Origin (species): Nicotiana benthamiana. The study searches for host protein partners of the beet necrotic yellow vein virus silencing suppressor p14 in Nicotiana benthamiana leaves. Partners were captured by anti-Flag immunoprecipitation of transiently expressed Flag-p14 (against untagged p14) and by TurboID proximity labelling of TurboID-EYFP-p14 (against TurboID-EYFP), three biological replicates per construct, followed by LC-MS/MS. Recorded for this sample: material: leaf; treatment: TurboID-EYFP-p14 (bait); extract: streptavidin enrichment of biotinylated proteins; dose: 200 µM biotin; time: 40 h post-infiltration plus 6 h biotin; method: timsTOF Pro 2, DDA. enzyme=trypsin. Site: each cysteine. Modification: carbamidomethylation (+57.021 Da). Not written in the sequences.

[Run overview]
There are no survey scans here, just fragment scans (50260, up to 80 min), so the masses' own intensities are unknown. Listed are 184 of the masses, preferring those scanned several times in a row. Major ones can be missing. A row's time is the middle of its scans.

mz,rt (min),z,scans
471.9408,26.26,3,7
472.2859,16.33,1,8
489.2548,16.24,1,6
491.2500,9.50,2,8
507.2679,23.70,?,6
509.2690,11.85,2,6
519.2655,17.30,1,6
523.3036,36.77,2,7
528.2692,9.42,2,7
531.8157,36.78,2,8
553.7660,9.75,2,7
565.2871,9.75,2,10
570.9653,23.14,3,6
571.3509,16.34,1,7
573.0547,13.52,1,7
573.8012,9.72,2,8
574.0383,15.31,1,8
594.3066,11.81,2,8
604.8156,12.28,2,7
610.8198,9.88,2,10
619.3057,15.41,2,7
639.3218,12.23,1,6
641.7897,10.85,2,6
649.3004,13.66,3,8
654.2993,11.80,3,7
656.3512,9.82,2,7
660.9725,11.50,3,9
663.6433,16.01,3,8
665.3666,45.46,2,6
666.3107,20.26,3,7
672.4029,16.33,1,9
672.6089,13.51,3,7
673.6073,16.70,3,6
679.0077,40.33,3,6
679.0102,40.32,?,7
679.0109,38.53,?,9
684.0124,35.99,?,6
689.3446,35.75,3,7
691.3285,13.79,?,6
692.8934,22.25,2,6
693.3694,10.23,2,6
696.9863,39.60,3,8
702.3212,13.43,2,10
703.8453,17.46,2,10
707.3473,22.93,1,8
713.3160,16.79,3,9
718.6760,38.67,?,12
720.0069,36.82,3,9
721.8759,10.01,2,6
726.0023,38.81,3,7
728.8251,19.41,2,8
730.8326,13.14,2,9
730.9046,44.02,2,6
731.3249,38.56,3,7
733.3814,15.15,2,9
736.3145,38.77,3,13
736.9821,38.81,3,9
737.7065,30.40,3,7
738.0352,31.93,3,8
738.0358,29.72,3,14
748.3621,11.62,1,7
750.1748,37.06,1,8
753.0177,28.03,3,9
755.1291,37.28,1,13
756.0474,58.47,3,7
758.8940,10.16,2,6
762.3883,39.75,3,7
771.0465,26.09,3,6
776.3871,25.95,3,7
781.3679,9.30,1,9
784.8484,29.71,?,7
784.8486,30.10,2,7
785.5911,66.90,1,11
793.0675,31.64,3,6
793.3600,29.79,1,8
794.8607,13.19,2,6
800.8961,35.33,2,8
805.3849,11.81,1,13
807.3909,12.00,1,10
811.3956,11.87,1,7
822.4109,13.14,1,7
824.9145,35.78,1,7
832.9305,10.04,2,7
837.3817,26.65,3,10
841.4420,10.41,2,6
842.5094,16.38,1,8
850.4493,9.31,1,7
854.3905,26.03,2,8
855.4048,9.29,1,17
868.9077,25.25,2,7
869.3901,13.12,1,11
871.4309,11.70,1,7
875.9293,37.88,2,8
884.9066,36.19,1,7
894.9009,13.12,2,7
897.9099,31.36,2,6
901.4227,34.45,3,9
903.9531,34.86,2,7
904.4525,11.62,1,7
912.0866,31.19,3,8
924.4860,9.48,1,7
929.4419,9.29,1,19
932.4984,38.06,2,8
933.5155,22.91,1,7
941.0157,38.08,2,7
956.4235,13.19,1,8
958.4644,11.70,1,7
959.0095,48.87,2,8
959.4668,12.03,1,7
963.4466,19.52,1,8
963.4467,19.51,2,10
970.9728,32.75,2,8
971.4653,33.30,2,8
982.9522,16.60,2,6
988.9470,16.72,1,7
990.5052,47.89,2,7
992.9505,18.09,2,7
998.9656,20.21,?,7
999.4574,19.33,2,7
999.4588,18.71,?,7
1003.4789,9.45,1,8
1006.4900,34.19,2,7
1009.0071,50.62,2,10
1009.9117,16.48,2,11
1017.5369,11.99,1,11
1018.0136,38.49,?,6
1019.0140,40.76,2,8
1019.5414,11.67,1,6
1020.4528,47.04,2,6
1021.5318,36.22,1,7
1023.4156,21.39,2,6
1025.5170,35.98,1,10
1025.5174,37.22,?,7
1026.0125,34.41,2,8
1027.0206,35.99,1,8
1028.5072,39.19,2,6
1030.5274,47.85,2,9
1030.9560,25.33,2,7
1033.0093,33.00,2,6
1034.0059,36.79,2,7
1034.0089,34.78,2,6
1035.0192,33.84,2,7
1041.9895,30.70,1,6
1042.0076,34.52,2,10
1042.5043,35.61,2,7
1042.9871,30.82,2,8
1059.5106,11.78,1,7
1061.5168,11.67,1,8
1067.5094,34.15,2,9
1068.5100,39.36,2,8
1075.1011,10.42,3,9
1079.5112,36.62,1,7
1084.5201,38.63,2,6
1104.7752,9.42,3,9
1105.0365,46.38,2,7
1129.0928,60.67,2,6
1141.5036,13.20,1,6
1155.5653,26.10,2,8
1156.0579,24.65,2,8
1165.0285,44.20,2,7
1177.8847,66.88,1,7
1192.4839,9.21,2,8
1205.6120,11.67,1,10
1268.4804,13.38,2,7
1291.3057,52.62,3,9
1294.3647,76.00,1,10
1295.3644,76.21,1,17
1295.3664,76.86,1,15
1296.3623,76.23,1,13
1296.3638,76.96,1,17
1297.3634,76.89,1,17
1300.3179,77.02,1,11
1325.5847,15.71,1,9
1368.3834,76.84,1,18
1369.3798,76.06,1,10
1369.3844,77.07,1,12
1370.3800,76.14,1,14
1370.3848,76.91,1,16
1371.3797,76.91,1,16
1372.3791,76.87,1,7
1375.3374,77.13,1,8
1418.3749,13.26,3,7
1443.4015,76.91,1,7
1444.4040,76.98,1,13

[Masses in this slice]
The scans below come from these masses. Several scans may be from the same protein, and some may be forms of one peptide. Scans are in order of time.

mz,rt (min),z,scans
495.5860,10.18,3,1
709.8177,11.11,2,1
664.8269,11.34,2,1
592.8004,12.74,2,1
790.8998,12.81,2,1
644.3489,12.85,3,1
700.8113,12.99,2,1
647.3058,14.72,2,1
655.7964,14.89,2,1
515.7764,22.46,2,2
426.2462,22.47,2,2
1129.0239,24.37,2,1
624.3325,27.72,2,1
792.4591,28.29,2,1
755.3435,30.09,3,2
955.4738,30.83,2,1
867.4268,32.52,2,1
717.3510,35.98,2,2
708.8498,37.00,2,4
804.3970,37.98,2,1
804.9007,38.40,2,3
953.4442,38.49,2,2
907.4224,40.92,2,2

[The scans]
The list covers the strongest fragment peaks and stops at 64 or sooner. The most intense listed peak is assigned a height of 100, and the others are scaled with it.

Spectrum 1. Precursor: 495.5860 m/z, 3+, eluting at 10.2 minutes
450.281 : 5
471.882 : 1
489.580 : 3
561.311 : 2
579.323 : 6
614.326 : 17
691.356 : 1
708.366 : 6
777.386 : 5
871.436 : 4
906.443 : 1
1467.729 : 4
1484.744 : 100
What each peak is: 450.281 y(3) +FKR, 579.323 y(4) +E, 708.366 y(5) +E, 871.436 y(6) +Y, 614.326 b(6), 777.386 b(7) +Y, 561.311 y(4)-H2O, 489.580 p-H2O(3+), 1484.744 p
Peptide call: RVVSGDYEEFKR
ID confidence: 0.90

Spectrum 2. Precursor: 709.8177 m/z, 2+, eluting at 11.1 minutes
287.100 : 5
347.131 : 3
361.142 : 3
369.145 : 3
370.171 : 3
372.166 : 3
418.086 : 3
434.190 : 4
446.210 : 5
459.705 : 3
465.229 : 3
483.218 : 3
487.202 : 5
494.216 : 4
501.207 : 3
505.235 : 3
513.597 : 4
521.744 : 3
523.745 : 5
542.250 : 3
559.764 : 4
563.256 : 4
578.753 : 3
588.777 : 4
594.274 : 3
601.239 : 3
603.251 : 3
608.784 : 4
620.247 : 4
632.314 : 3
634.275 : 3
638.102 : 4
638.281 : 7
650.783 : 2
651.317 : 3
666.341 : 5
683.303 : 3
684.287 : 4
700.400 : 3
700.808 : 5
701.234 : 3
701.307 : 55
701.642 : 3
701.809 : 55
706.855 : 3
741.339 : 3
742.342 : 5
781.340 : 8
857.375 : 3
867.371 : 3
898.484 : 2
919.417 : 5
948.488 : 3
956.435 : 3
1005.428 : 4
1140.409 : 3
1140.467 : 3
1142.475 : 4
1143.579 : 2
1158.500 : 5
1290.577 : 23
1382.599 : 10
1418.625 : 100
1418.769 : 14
What each peak is: 434.190 y(4), 505.235 y(5) +A, 634.275 y(6) +E, 781.340 y(7) +F, 459.705 y(8)(2+) +H, 1005.428 y(9) +S, 559.764 y(10)(2+) +I, 1290.577 y(12) +N[+0.9840]G, 638.281 b(6), 494.216 y(9)-H2O(2+), 1158.500 y(11)-NH3, 483.218 b(5)-H2O, 1140.467 b(11)-NH3, 700.808 p-H2O(2+), 701.307 p-NH3(2+), 1418.625 p, 372.166 int SHF, 501.207 int SHFE, 701.809 p-NH3(2+) M+1
Peptide call: QN[+0.9840]GISHFEAGDSR
ID confidence: 0.95

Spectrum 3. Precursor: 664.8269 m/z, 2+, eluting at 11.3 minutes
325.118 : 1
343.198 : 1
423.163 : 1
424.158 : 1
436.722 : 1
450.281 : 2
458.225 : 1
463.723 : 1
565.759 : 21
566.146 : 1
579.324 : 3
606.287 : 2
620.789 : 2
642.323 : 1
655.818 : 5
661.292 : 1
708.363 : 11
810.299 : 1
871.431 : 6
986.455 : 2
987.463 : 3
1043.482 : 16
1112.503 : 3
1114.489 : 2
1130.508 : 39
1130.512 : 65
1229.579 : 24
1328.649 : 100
Relative to scan 1, the neutral mass is about 156.10 Da lighter. Shared peaks include scan 1's y(3), y(4), y(5) and y(6). Moved by the same mass: scan 1's b(6) to 458.225 (b(5) here).
What each peak is: 450.281 y(3) +FKR, 579.324 y(4) +E, 708.363 y(5) +E, 871.431 y(6) +Y, 986.455 y(7) +D, 1043.482 y(8) +G, 1130.512 y(9) +S, 565.759 y(9)(2+), 1229.579 y(10) +V, 343.198 b(4), 458.225 b(5) +D, 1112.503 y(9)-H2O, 606.287 y(10)-H2O(2+), 655.818 p-H2O(2+), 1328.649 p
Peptide call: VVSGDYEEFKR
ID confidence: 0.99

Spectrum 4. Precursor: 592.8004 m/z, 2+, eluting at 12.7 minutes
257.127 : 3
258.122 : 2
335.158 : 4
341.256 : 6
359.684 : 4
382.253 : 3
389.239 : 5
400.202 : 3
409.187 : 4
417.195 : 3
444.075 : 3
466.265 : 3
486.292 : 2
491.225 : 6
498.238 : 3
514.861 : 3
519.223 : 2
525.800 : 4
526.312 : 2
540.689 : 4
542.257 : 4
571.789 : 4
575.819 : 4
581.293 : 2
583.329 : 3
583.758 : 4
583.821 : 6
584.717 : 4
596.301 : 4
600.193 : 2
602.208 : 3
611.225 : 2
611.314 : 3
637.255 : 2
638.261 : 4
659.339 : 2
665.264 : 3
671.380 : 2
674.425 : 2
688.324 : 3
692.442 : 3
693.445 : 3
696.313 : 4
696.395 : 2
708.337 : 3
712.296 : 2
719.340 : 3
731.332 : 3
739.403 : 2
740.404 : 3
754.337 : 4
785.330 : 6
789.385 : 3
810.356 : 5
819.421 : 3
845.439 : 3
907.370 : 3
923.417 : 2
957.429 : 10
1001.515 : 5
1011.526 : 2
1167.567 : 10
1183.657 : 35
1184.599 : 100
What each peak is: 466.265 y(4), 581.293 y(5) +D, 696.313 y(6) +D, 810.356 y(7) +N, 957.429 y(8) +F, 719.340 b(6), 1184.599 p
Peptide call: KVFNDDTFAK
ID confidence: 0.90

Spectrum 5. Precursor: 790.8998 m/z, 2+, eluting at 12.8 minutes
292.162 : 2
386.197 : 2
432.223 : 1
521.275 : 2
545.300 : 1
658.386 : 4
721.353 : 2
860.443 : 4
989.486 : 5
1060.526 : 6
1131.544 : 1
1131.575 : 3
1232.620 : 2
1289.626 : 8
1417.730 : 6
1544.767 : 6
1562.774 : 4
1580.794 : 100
What each peak is: 545.300 y(4), 658.386 y(5) +L, 860.443 y(7) +SD, 989.486 y(8) +E, 1060.526 y(9) +A, 1131.575 y(10) +A, 1232.620 y(11) +T, 1289.626 y(12) +G, 1417.730 y(13) +K, 292.162 b(2) +YK, 521.275 b(5) +GTA, 721.353 b(7) +AE, 432.223 b(4)-H2O, 1580.794 p
Peptide call: YKGTAAESDLQLER
ID confidence: 0.99

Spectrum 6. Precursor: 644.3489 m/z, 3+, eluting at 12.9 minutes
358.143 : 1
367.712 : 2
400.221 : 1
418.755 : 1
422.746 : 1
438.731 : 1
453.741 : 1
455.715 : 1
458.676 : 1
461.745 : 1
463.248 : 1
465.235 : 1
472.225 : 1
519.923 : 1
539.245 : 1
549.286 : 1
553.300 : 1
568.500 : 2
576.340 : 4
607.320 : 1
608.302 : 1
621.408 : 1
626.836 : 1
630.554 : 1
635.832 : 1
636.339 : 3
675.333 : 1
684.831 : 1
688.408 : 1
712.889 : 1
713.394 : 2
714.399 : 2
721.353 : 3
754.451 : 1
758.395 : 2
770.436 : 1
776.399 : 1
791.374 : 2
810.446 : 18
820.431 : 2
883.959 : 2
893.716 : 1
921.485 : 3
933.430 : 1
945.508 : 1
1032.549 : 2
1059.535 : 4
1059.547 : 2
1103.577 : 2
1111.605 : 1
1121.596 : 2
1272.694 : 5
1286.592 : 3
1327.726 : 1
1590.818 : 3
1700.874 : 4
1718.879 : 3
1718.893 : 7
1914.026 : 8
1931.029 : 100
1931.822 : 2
What each peak is: 463.248 y(5), 576.340 y(6) +L, 713.394 y(7) +H, 810.446 y(8) +P, 1111.605 y(11) +TVT, 1590.818 y(15), 1718.879 y(16) +Q, 607.320 b(5), 721.353 b(6) +N, 820.431 b(7) +V, 921.485 b(8) +T, 1121.596 b(10) +VT, 1700.874 y(16)-H2O, 1103.577 b(10)-H2O, 883.959 b(17)-H2O(2+), 1931.029 p
Peptide call: LVQHENVTVTPHLGASTK
ID confidence: 0.99

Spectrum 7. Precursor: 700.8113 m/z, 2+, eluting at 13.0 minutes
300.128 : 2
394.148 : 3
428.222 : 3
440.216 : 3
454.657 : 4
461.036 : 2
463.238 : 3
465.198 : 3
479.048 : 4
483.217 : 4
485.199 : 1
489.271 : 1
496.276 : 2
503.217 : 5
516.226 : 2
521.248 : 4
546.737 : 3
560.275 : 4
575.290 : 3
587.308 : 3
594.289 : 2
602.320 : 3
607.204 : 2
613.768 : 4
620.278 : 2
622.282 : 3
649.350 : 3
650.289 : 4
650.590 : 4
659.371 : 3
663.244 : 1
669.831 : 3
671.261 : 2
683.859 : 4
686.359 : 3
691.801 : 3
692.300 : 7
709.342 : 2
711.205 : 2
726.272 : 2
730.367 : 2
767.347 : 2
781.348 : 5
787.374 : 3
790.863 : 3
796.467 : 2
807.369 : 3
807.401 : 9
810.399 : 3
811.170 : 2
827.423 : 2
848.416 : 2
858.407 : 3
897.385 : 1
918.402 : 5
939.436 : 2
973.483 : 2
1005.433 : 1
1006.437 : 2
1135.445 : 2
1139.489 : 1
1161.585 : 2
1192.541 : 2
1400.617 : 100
Against scan 2, this peptide measures about 18.01 Da lighter. Shared peaks include scan 2's y(7) and y(9). Moved by the same mass: that scan's b(6) to 620.278.
What each peak is: 781.348 y(7), 918.402 y(8) +H, 1005.433 y(9) +S, 503.217 y(9)(2+), 483.217 b(5), 620.278 b(6) +H, 767.347 b(7) +F, 1139.489 b(11), 613.768 b(12)(2+) +S, 1006.437 b(10)-H2O, 691.801 p-H2O(2+), 692.300 p-NH3(2+), 1400.617 p
Peptide call: [-17.0265]-QNGISHFEAGDSR
ID confidence: 0.99

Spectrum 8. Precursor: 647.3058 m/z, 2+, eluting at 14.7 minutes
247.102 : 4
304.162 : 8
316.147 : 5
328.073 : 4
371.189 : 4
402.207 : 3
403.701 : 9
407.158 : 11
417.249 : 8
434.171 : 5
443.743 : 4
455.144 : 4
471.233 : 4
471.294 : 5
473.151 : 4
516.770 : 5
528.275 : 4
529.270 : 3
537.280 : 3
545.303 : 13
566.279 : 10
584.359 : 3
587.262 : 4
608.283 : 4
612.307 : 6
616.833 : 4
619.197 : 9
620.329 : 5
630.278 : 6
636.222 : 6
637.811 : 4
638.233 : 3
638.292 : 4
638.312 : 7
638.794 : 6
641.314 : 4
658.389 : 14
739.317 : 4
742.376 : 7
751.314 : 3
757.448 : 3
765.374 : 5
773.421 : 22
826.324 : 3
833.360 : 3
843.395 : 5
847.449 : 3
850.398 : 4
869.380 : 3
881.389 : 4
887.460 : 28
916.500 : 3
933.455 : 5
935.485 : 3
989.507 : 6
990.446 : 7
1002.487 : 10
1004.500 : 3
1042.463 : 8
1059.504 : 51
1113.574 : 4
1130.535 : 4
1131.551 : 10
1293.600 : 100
What each peak is: 304.162 y(2) +ER, 417.249 y(3) +L, 545.303 y(4) +Q, 658.389 y(5) +L, 773.421 y(6) +D, 887.460 y(7) +N, 1002.487 y(8) +D, 1059.504 y(9) +G, 1130.535 y(10) +A, 407.158 b(4), 636.222 b(6) +ND, 990.446 b(9) +LQL, 528.275 y(4)-NH3, 1042.463 y(9)-NH3, 619.197 b(6)-NH3, 638.292 p-H2O(2+), 638.794 p-NH3(2+), 1293.600 p
Peptide call: YAGDNDLQLER
ID confidence: 0.99

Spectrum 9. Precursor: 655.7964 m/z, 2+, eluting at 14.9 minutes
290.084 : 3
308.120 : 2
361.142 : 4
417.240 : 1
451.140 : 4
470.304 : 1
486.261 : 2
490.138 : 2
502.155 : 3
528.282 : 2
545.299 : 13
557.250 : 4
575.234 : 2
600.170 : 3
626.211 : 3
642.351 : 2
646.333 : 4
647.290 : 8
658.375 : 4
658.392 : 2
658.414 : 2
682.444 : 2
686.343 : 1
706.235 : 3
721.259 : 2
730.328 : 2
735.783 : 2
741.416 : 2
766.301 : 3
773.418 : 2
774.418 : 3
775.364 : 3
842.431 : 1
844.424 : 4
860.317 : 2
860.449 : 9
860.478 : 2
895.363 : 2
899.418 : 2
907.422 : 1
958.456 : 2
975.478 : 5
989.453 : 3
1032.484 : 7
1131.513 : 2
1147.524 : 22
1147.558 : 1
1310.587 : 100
What each peak is: 417.240 y(3) +LER, 545.299 y(4) +Q, 658.392 y(5) +L, 773.418 y(6) +D, 860.449 y(7) +S, 975.478 y(8) +D, 1032.484 y(9) +G, 1147.524 y(10) +N[+0.9840], 451.140 b(4), 766.301 b(7) +SDL, 528.282 y(4)-NH3, 842.431 y(7)-H2O, 958.456 y(8)-NH3, 308.120 a(3), 647.290 p-NH3(2+), 1310.587 p
Peptide call: YN[+0.9840]GDSDLQLER
ID confidence: 0.99

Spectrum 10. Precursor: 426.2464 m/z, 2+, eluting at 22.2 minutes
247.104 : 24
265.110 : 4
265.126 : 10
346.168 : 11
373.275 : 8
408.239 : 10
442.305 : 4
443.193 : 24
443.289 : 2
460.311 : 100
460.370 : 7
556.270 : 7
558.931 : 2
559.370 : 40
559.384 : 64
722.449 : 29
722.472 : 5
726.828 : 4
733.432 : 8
What each peak is: 373.275 y(3) +LLK, 460.311 y(4) +S, 559.384 y(5) +V, 722.449 y(6) +Y, 442.305 y(4)-H2O, 443.289 y(4)-NH3
Peptide call: EYVSLLK
ID confidence: 0.99

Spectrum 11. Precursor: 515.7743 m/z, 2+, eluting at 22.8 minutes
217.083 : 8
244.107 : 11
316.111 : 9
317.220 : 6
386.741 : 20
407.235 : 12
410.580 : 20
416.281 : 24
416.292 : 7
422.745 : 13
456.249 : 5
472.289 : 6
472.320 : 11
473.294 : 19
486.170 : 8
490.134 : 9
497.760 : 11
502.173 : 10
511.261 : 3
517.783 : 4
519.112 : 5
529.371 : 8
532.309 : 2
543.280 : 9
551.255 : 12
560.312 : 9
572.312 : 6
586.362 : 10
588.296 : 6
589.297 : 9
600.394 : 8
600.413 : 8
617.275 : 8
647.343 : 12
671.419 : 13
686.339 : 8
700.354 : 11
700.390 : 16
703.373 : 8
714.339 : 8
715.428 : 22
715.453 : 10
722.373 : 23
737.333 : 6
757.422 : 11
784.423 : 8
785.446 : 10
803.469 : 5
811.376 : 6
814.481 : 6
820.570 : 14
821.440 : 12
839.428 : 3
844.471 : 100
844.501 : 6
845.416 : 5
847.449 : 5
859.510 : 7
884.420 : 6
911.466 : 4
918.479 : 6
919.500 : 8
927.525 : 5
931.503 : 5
What each peak is: 317.220 y(3) +GLK, 416.292 y(4) +V, 529.371 y(5) +L, 600.413 y(6) +A, 715.428 y(7) +D, 844.471 y(8) +E, 422.745 y(8)(2+), 316.111 b(3) +DAE, 502.173 b(5) +DA, 714.339 b(7) +LV, 884.420 b(9) +GL, 686.339 a(7)
Peptide call: DAEDALVGLK
ID confidence: 0.99

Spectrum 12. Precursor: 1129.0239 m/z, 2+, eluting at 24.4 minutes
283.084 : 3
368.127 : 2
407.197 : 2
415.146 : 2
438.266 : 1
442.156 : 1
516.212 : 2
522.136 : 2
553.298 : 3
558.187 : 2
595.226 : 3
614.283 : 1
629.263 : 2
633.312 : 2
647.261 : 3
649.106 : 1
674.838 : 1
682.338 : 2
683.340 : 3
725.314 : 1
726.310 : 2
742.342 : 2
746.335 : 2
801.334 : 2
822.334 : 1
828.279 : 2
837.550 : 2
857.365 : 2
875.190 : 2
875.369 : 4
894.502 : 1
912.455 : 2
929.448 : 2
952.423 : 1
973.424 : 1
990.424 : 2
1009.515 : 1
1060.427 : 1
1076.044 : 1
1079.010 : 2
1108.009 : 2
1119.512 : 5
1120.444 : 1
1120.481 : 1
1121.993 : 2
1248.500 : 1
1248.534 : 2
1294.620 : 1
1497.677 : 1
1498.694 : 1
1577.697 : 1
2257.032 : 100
What each peak is: 438.266 y(3) +YKK, 553.298 y(4) +D, 682.338 y(5) +E, 894.502 y(7) +LV, 1009.515 y(8) +D, 1497.677 y(12), 647.261 b(6), 875.369 b(8) +LN[+0.9840], 1120.444 b(10) +NM, 1248.500 b(11) +Q, 629.263 b(6)-H2O, 742.342 b(7)-H2O, 857.365 b(8)-H2O, 1120.481 p-NH3(2+)
Peptide call: TSQNSELN[+0.9840]NMQDLVEDYKK
ID confidence: 0.85
Runners-up: another sequence or form, 0.15

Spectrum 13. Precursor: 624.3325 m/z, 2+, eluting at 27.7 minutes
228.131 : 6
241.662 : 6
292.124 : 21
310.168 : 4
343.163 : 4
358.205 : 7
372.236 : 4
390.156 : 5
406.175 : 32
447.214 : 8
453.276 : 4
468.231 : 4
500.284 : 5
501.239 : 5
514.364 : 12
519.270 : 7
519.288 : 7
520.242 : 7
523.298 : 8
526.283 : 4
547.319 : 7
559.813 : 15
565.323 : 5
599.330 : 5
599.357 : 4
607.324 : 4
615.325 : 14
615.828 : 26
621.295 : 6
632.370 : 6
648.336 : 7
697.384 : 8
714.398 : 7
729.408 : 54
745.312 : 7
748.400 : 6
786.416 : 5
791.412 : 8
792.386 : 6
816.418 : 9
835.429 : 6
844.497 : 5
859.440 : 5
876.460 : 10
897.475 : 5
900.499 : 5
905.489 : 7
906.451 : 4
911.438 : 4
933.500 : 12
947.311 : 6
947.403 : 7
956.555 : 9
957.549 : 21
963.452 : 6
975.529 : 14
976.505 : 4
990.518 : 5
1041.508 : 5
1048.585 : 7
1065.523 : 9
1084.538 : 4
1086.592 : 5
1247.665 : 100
What each peak is: 632.370 y(6), 729.408 y(7) +P, 956.555 y(9) +NL, 292.124 b(2) +YQ, 406.175 b(3) +N, 816.418 b(7), 501.239 b(4)-H2O, 1084.538 b(10)-NH3, 615.325 p-H2O(2+), 615.828 p-NH3(2+), 1247.665 p, 526.283 int PSLDL
Peptide call: YQNLPSLDLGK
ID confidence: 0.95

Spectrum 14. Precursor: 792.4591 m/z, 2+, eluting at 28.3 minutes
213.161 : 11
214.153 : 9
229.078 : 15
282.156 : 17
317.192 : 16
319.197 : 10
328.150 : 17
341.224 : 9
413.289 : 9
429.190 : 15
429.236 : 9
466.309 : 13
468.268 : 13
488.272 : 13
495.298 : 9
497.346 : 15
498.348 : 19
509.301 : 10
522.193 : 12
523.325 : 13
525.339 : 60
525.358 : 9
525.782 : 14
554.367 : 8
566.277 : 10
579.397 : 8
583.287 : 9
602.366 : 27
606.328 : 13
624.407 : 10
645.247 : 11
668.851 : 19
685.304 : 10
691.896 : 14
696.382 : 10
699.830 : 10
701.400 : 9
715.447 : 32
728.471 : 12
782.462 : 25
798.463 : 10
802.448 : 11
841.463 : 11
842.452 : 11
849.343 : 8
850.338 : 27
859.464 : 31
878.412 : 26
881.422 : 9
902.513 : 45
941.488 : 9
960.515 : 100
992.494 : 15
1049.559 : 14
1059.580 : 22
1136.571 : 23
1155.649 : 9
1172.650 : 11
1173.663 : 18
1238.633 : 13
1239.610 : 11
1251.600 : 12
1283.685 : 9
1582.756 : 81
What each peak is: 802.448 y(8), 859.464 y(9) +G, 960.515 y(10) +T, 1059.580 y(11) +V, 1172.650 y(12) +L, 525.339 b(5), 624.407 b(6) +V, 782.462 b(8) +TG, 841.463 y(9)-H2O, 842.452 y(9)-NH3, 1155.649 y(12)-NH3, 1283.685 y(13)-NH3, 691.896 y(14)-NH3(2+), 497.346 a(5)
Peptide call: LAVQLVTGGSGIQNVK
ID confidence: 0.90

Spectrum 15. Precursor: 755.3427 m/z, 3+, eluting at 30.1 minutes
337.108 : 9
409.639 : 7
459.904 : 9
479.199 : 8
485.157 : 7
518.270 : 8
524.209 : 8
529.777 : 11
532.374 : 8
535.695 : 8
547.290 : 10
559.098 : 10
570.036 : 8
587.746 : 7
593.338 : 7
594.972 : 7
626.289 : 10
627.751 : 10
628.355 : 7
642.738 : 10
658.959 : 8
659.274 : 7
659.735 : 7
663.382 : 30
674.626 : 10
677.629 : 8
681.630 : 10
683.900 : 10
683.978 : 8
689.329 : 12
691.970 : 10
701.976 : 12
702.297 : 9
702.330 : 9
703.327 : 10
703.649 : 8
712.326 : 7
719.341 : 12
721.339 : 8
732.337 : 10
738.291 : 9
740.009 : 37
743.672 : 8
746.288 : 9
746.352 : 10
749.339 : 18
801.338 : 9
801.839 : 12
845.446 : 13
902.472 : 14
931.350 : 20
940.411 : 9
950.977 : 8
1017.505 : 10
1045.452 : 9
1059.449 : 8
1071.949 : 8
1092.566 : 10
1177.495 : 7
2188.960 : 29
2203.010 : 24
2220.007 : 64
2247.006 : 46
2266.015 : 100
What each peak is: -
Peptide call: no reliable match

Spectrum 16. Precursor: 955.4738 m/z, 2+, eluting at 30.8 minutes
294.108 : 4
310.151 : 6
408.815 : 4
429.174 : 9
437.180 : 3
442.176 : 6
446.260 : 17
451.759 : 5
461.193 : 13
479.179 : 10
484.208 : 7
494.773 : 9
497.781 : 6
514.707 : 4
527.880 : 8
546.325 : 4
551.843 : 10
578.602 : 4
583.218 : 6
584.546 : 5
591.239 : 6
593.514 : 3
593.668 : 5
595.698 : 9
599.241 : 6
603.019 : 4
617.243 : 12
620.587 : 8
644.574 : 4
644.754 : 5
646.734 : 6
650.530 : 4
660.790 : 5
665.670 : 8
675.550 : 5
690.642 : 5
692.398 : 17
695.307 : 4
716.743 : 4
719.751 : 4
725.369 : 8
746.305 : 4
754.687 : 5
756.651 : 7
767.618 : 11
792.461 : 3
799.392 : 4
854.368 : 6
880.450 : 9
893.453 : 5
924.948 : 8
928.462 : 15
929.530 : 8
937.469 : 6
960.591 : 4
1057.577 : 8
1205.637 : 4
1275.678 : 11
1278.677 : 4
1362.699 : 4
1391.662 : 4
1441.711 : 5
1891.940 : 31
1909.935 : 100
What each peak is: 446.260 y(4), 692.398 y(6) +FV, 1057.577 y(9) +EHV, 1275.678 y(11) +AF, 1362.699 y(12) +S, 725.369 y(13)(2+) +S, 461.193 b(6), 617.243 b(8)-H2O, 1909.935 p
Peptide call: GGTSASSSAFEHVFVGEIK
ID confidence: 0.90

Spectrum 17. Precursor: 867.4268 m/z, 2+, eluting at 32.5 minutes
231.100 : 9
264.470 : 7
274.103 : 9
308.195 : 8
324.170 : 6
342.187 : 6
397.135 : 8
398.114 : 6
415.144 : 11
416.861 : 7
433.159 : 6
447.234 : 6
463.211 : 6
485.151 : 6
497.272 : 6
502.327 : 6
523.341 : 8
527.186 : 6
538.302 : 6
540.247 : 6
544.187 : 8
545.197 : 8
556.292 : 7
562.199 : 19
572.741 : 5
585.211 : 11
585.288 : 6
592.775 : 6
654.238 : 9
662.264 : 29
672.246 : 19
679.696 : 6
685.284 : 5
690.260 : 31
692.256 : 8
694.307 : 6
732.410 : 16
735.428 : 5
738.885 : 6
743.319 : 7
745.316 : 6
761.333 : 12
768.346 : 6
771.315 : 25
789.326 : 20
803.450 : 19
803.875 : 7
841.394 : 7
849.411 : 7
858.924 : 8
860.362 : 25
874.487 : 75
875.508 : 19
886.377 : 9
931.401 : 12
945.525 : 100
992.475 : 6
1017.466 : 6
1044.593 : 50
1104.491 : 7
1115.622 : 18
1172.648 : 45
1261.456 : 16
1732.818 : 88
What each peak is: 502.327 y(4), 732.410 y(6) +TE, 803.450 y(7) +A, 874.487 y(8) +A, 945.525 y(9) +A, 1044.593 y(10) +V, 1115.622 y(11) +A, 1172.648 y(12) +G, 433.159 b(4), 562.199 b(5) +E, 690.260 b(7) +GA, 789.326 b(8) +V, 860.362 b(9) +A, 931.401 b(10) +A, 415.144 b(4)-H2O, 544.187 b(5)-H2O, 672.246 b(7)-H2O, 771.315 b(8)-H2O, 662.264 a(7), 761.333 a(8), 274.103 int SEG
Peptide call: SEESEGAVAAATELIEK
ID confidence: 0.99

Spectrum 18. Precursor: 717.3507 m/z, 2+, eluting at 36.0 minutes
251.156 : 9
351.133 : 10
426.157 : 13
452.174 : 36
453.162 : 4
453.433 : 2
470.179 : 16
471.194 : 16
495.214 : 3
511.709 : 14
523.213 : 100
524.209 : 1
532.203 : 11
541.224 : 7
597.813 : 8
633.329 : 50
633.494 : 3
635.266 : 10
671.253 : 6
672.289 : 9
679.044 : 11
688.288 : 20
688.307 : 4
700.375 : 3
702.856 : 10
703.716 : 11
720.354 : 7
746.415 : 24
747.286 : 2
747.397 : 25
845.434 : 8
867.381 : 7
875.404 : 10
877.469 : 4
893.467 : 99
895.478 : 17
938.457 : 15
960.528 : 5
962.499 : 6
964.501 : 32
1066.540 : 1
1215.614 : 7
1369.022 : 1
What each peak is: 633.329 y(5), 746.415 y(6) +I, 893.467 y(7) +F, 964.501 y(8) +A, 470.179 b(4), 541.224 b(5) +A, 688.288 b(6) +F, 351.133 b(3)-H2O, 452.174 b(4)-H2O, 453.162 b(4)-NH3, 523.213 b(5)-H2O, 524.209 b(5)-NH3, 671.253 b(6)-NH3
Peptide call: [-17.0265]-QEQTAFIEEISR
ID confidence: 0.90

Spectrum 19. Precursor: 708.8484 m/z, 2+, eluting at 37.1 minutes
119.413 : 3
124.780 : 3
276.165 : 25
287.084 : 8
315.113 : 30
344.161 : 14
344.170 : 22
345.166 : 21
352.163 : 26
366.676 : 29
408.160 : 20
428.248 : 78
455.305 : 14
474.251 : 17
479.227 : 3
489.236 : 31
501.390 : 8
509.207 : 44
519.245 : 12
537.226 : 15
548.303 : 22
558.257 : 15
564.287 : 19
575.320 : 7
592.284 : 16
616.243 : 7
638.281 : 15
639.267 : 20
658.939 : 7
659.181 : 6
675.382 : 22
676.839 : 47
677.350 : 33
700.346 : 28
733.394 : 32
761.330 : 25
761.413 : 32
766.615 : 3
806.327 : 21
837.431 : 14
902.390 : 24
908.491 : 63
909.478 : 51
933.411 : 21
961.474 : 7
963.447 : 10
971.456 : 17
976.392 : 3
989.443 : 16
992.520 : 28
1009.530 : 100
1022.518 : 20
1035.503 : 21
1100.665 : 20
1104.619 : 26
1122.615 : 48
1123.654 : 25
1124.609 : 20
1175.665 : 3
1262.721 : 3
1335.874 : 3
What each peak is: 428.248 y(4), 575.320 y(5) +F, 761.413 y(7) +SV, 908.491 y(8) +F, 1009.530 y(9) +T, 1122.615 y(10) +L, 408.160 b(3) +M[+15.9949]M[+15.9949]L, 509.207 b(4) +T, 989.443 b(8), 344.161 b(3)-CH4SO
Peptide call: M[+15.9949]M[+15.9949]LTFSVFPSPK
ID confidence: 0.99

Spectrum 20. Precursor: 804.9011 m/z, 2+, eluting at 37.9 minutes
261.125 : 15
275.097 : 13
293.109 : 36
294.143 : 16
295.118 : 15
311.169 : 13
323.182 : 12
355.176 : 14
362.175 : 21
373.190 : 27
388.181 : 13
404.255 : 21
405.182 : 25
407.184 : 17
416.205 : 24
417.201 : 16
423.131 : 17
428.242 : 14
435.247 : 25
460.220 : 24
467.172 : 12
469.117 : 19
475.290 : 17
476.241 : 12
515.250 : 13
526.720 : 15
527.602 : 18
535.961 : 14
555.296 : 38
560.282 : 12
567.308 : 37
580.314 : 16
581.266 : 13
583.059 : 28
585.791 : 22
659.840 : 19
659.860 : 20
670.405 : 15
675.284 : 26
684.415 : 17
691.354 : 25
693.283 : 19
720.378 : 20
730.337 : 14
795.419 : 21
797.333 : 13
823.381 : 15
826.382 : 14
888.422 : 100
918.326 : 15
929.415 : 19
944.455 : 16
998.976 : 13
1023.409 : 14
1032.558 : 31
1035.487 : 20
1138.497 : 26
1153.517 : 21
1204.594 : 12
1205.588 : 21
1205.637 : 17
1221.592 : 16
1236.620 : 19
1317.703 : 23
What each peak is: 888.422 y(7), 1035.487 y(8) +F, 373.190 b(3) +MIQ, 460.220 b(4) +S, 720.378 b(6) +LF, 355.176 b(3)-H2O, 555.296 b(5)-H2O
Peptide call: MIQSLFPQDPEFR with an M+1 precursor
ID confidence: 0.65
Runners-up: another sequence or form, 0.35

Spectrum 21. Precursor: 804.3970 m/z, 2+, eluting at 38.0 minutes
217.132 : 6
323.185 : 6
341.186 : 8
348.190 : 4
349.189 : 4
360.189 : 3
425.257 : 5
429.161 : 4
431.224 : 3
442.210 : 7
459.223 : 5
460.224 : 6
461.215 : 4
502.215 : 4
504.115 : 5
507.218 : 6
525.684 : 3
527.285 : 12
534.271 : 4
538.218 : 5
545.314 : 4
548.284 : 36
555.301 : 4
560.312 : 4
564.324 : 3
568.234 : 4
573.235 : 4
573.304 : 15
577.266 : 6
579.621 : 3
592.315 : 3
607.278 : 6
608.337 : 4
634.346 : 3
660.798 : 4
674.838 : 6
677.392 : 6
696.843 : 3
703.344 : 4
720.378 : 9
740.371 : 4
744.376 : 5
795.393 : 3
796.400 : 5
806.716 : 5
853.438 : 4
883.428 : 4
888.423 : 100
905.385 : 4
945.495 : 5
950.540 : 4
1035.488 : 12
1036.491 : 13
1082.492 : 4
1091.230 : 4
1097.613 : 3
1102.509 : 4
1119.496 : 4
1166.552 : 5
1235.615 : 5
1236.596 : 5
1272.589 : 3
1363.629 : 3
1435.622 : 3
What each peak is: 548.284 y(4), 888.423 y(7) +PQD, 1035.488 y(8) +F, 1235.615 y(10) +SL, 460.224 b(4), 573.304 b(5) +L, 720.378 b(6) +F, 945.495 b(8) +PQ, 442.210 b(4)-H2O, 555.301 b(5)-H2O, 703.344 b(6)-NH3, 545.314 a(5), 795.393 p-H2O(2+), 348.190 int SLF, 1036.491 y(8) M+1
Peptide call: MIQSLFPQDPEFR
ID confidence: 0.99

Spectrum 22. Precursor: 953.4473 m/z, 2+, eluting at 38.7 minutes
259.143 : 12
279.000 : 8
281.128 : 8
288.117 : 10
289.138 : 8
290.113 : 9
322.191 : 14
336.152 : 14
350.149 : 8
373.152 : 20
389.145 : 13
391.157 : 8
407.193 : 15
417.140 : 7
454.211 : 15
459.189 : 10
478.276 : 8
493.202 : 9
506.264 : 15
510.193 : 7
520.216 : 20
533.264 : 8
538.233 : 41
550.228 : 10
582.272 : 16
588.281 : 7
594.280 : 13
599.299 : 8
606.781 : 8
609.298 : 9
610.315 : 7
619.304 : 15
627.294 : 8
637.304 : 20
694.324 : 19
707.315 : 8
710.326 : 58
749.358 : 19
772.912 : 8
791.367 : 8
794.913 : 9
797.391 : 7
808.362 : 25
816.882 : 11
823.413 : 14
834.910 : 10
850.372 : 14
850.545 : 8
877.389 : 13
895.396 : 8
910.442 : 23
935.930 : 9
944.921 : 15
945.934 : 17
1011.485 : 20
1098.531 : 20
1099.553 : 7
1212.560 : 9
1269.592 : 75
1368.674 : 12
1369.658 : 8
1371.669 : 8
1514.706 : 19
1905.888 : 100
What each peak is: 322.191 y(2) +FR, 582.272 y(4) +EM, 710.326 y(5) +Q, 823.413 y(6) +I, 910.442 y(7) +S, 1011.485 y(8) +T, 1098.531 y(9) +S, 1212.560 y(10) +N, 606.781 y(10)(2+), 1269.592 y(11) +G, 1368.674 y(12) +V, 290.113 b(3) +MAS, 391.157 b(4) +T, 538.233 b(5) +F, 637.304 b(6) +V, 694.324 b(7) +G, 808.362 b(8) +N, 895.396 b(9) +S, 749.358 y(13)-H2O(2+), 373.152 b(4)-H2O, 520.216 b(5)-H2O, 877.389 b(9)-H2O, 944.921 p-NH3(2+), 1905.888 p, 407.193 int ASTF
Peptide call: MASTFVGNSTSIQEMFR
ID confidence: 0.99

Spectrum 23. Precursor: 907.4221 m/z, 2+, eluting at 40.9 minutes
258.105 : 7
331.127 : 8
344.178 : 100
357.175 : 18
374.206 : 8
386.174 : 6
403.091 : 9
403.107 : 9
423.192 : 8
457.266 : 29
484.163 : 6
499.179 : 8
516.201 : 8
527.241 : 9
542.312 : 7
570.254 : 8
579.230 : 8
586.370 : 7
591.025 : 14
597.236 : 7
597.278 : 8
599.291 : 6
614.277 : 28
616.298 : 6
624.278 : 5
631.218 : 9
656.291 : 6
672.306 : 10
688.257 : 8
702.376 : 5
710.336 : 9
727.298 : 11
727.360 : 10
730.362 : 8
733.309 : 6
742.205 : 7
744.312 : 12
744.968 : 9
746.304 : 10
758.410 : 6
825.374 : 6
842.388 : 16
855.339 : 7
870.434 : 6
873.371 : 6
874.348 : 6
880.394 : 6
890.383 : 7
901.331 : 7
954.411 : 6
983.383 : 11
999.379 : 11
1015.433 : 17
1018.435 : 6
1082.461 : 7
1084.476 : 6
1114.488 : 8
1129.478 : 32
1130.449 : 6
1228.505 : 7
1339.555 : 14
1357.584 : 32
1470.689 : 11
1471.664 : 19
What each peak is: 344.178 y(3) +PLD, 457.266 y(4) +I, 357.175 b(3) +DLQ, 614.277 b(5) +QE, 727.360 b(6) +I, 842.388 b(7) +D, 1129.478 b(10) +DGD, 1357.584 b(12) +VE, 710.336 b(6)-NH3, 825.374 b(7)-NH3, 1339.555 b(12)-H2O, 403.107 int DDGD
Peptide call: DLQQEIDDGDVEIPLD
ID confidence: 0.90

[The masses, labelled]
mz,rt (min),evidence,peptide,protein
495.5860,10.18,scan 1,RVVSGDYEEFKR,Poly(U)-specific endoribonuclease-B (A0A1U7WBC2)
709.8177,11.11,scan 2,QN[+0.9840]GISHFEAGDSR,"Photosystem I reaction center subunit V, chloroplastic (A0A1U7WPS2)"
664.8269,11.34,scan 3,VVSGDYEEFKR,Poly(U)-specific endoribonuclease-B (A0A1U7WBC2)
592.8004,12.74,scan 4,KVFNDDTFAK,D-3-phosphoglycerate dehydrogenase (A0A1S4BI71)
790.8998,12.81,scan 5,YKGTAAESDLQLER,Tubulin beta chain (A0A1U7UXV3)
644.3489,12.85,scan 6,LVQHENVTVTPHLGASTK,D-3-phosphoglycerate dehydrogenase (A0A1S4BI71)
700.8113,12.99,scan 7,[-17.0265]-QNGISHFEAGDSR,"Photosystem I reaction center subunit V, chloroplastic (A0A1U7WPS2)"
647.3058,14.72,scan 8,YAGDNDLQLER,a variant or close relative of Tubulin beta chain (A0A1U7UXV3)
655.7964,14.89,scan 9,YN[+0.9840]GDSDLQLER,a variant or close relative of Tubulin beta chain (A0A1U7UXV3)
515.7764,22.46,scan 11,DAEDALVGLK,Protein argonaute 2 (A0A1U7WV82)
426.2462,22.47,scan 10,EYVSLLK,"Photosystem I reaction center subunit V, chloroplastic (A0A1U7WPS2)"
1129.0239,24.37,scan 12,TSQNSELN[+0.9840]NMQDLVEDYKK,"KRT2 of Homo sapiens (or a close relative), a contaminant"
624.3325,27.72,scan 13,YQNLPSLDLGK,Protein argonaute 2 (A0A1U7WV82)
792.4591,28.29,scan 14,LAVQLVTGGSGIQNVK,D-3-phosphoglycerate dehydrogenase (A0A1S4BI71)
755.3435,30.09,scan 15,unknown,-
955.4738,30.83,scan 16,GGTSASSSAFEHVFVGEIK,Poly(U)-specific endoribonuclease-B (A0A1U7WBC2)
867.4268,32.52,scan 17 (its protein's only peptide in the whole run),SEESEGAVAAATELIEK,NbRanBP1-1a (rests on one peptide)
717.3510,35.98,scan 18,[-17.0265]-QEQTAFIEEISR,Poly(U)-specific endoribonuclease-B (A0A1U7WBC2)
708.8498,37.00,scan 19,M[+15.9949]M[+15.9949]LTFSVFPSPK,Tubulin beta chain (A0A1U7UXV3)
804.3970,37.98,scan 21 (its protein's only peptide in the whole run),MIQSLFPQDPEFR,Ribosome production factor 1 (A0A1U7Y705) (rests on one peptide)
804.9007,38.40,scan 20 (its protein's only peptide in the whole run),MIQSLFPQDPEFR with an M+1 precursor (uncertain),"Ribosome production factor 1 (A0A1U7Y705), if the peptide is right (rests on one peptide)"
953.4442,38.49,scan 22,MASTFVGNSTSIQEMFR,Tubulin beta chain (A0A1U7UXV3)
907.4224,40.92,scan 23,DLQQEIDDGDVEIPLD,60S ribosomal protein L12 (A0A1U7VUF9)

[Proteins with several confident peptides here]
- Scans 1, 3, 16 and 18: 4 peptides of Poly(U)-specific endoribonuclease-B (LOC104225777, A0A1U7WBC2, Nicotiana sylvestris). These scans cover residues 245-256, 271-282 and 295-313 of its 429 residues.
- Scans 2, 7 and 10: 2 peptides of Photosystem I reaction center subunit V, chloroplastic (LOC104226391, A0A1U7WPS2, Nicotiana sylvestris). These scans cover residues 86-98 and 101-107 of its 147 residues.
- Scans 4, 6 and 14: 3 peptides of D-3-phosphoglycerate dehydrogenase (LOC107808555, A0A1S4BI71, Nicotiana tabacum). These scans cover residues 303-312, 361-378 and 431-446 of its 636 residues.
- Scans 5, 8, 9, 19 and 22: 5 peptides of Tubulin beta chain (LOC104210380, A0A1U7UXV3, Nicotiana sylvestris) or of its close relatives.
- Scans 11 and 13: 2 peptides of Protein argonaute 2 (LOC104231256, A0A1U7WV82, Nicotiana sylvestris). These scans cover residues 483-492 and 549-559 of its 1094 residues.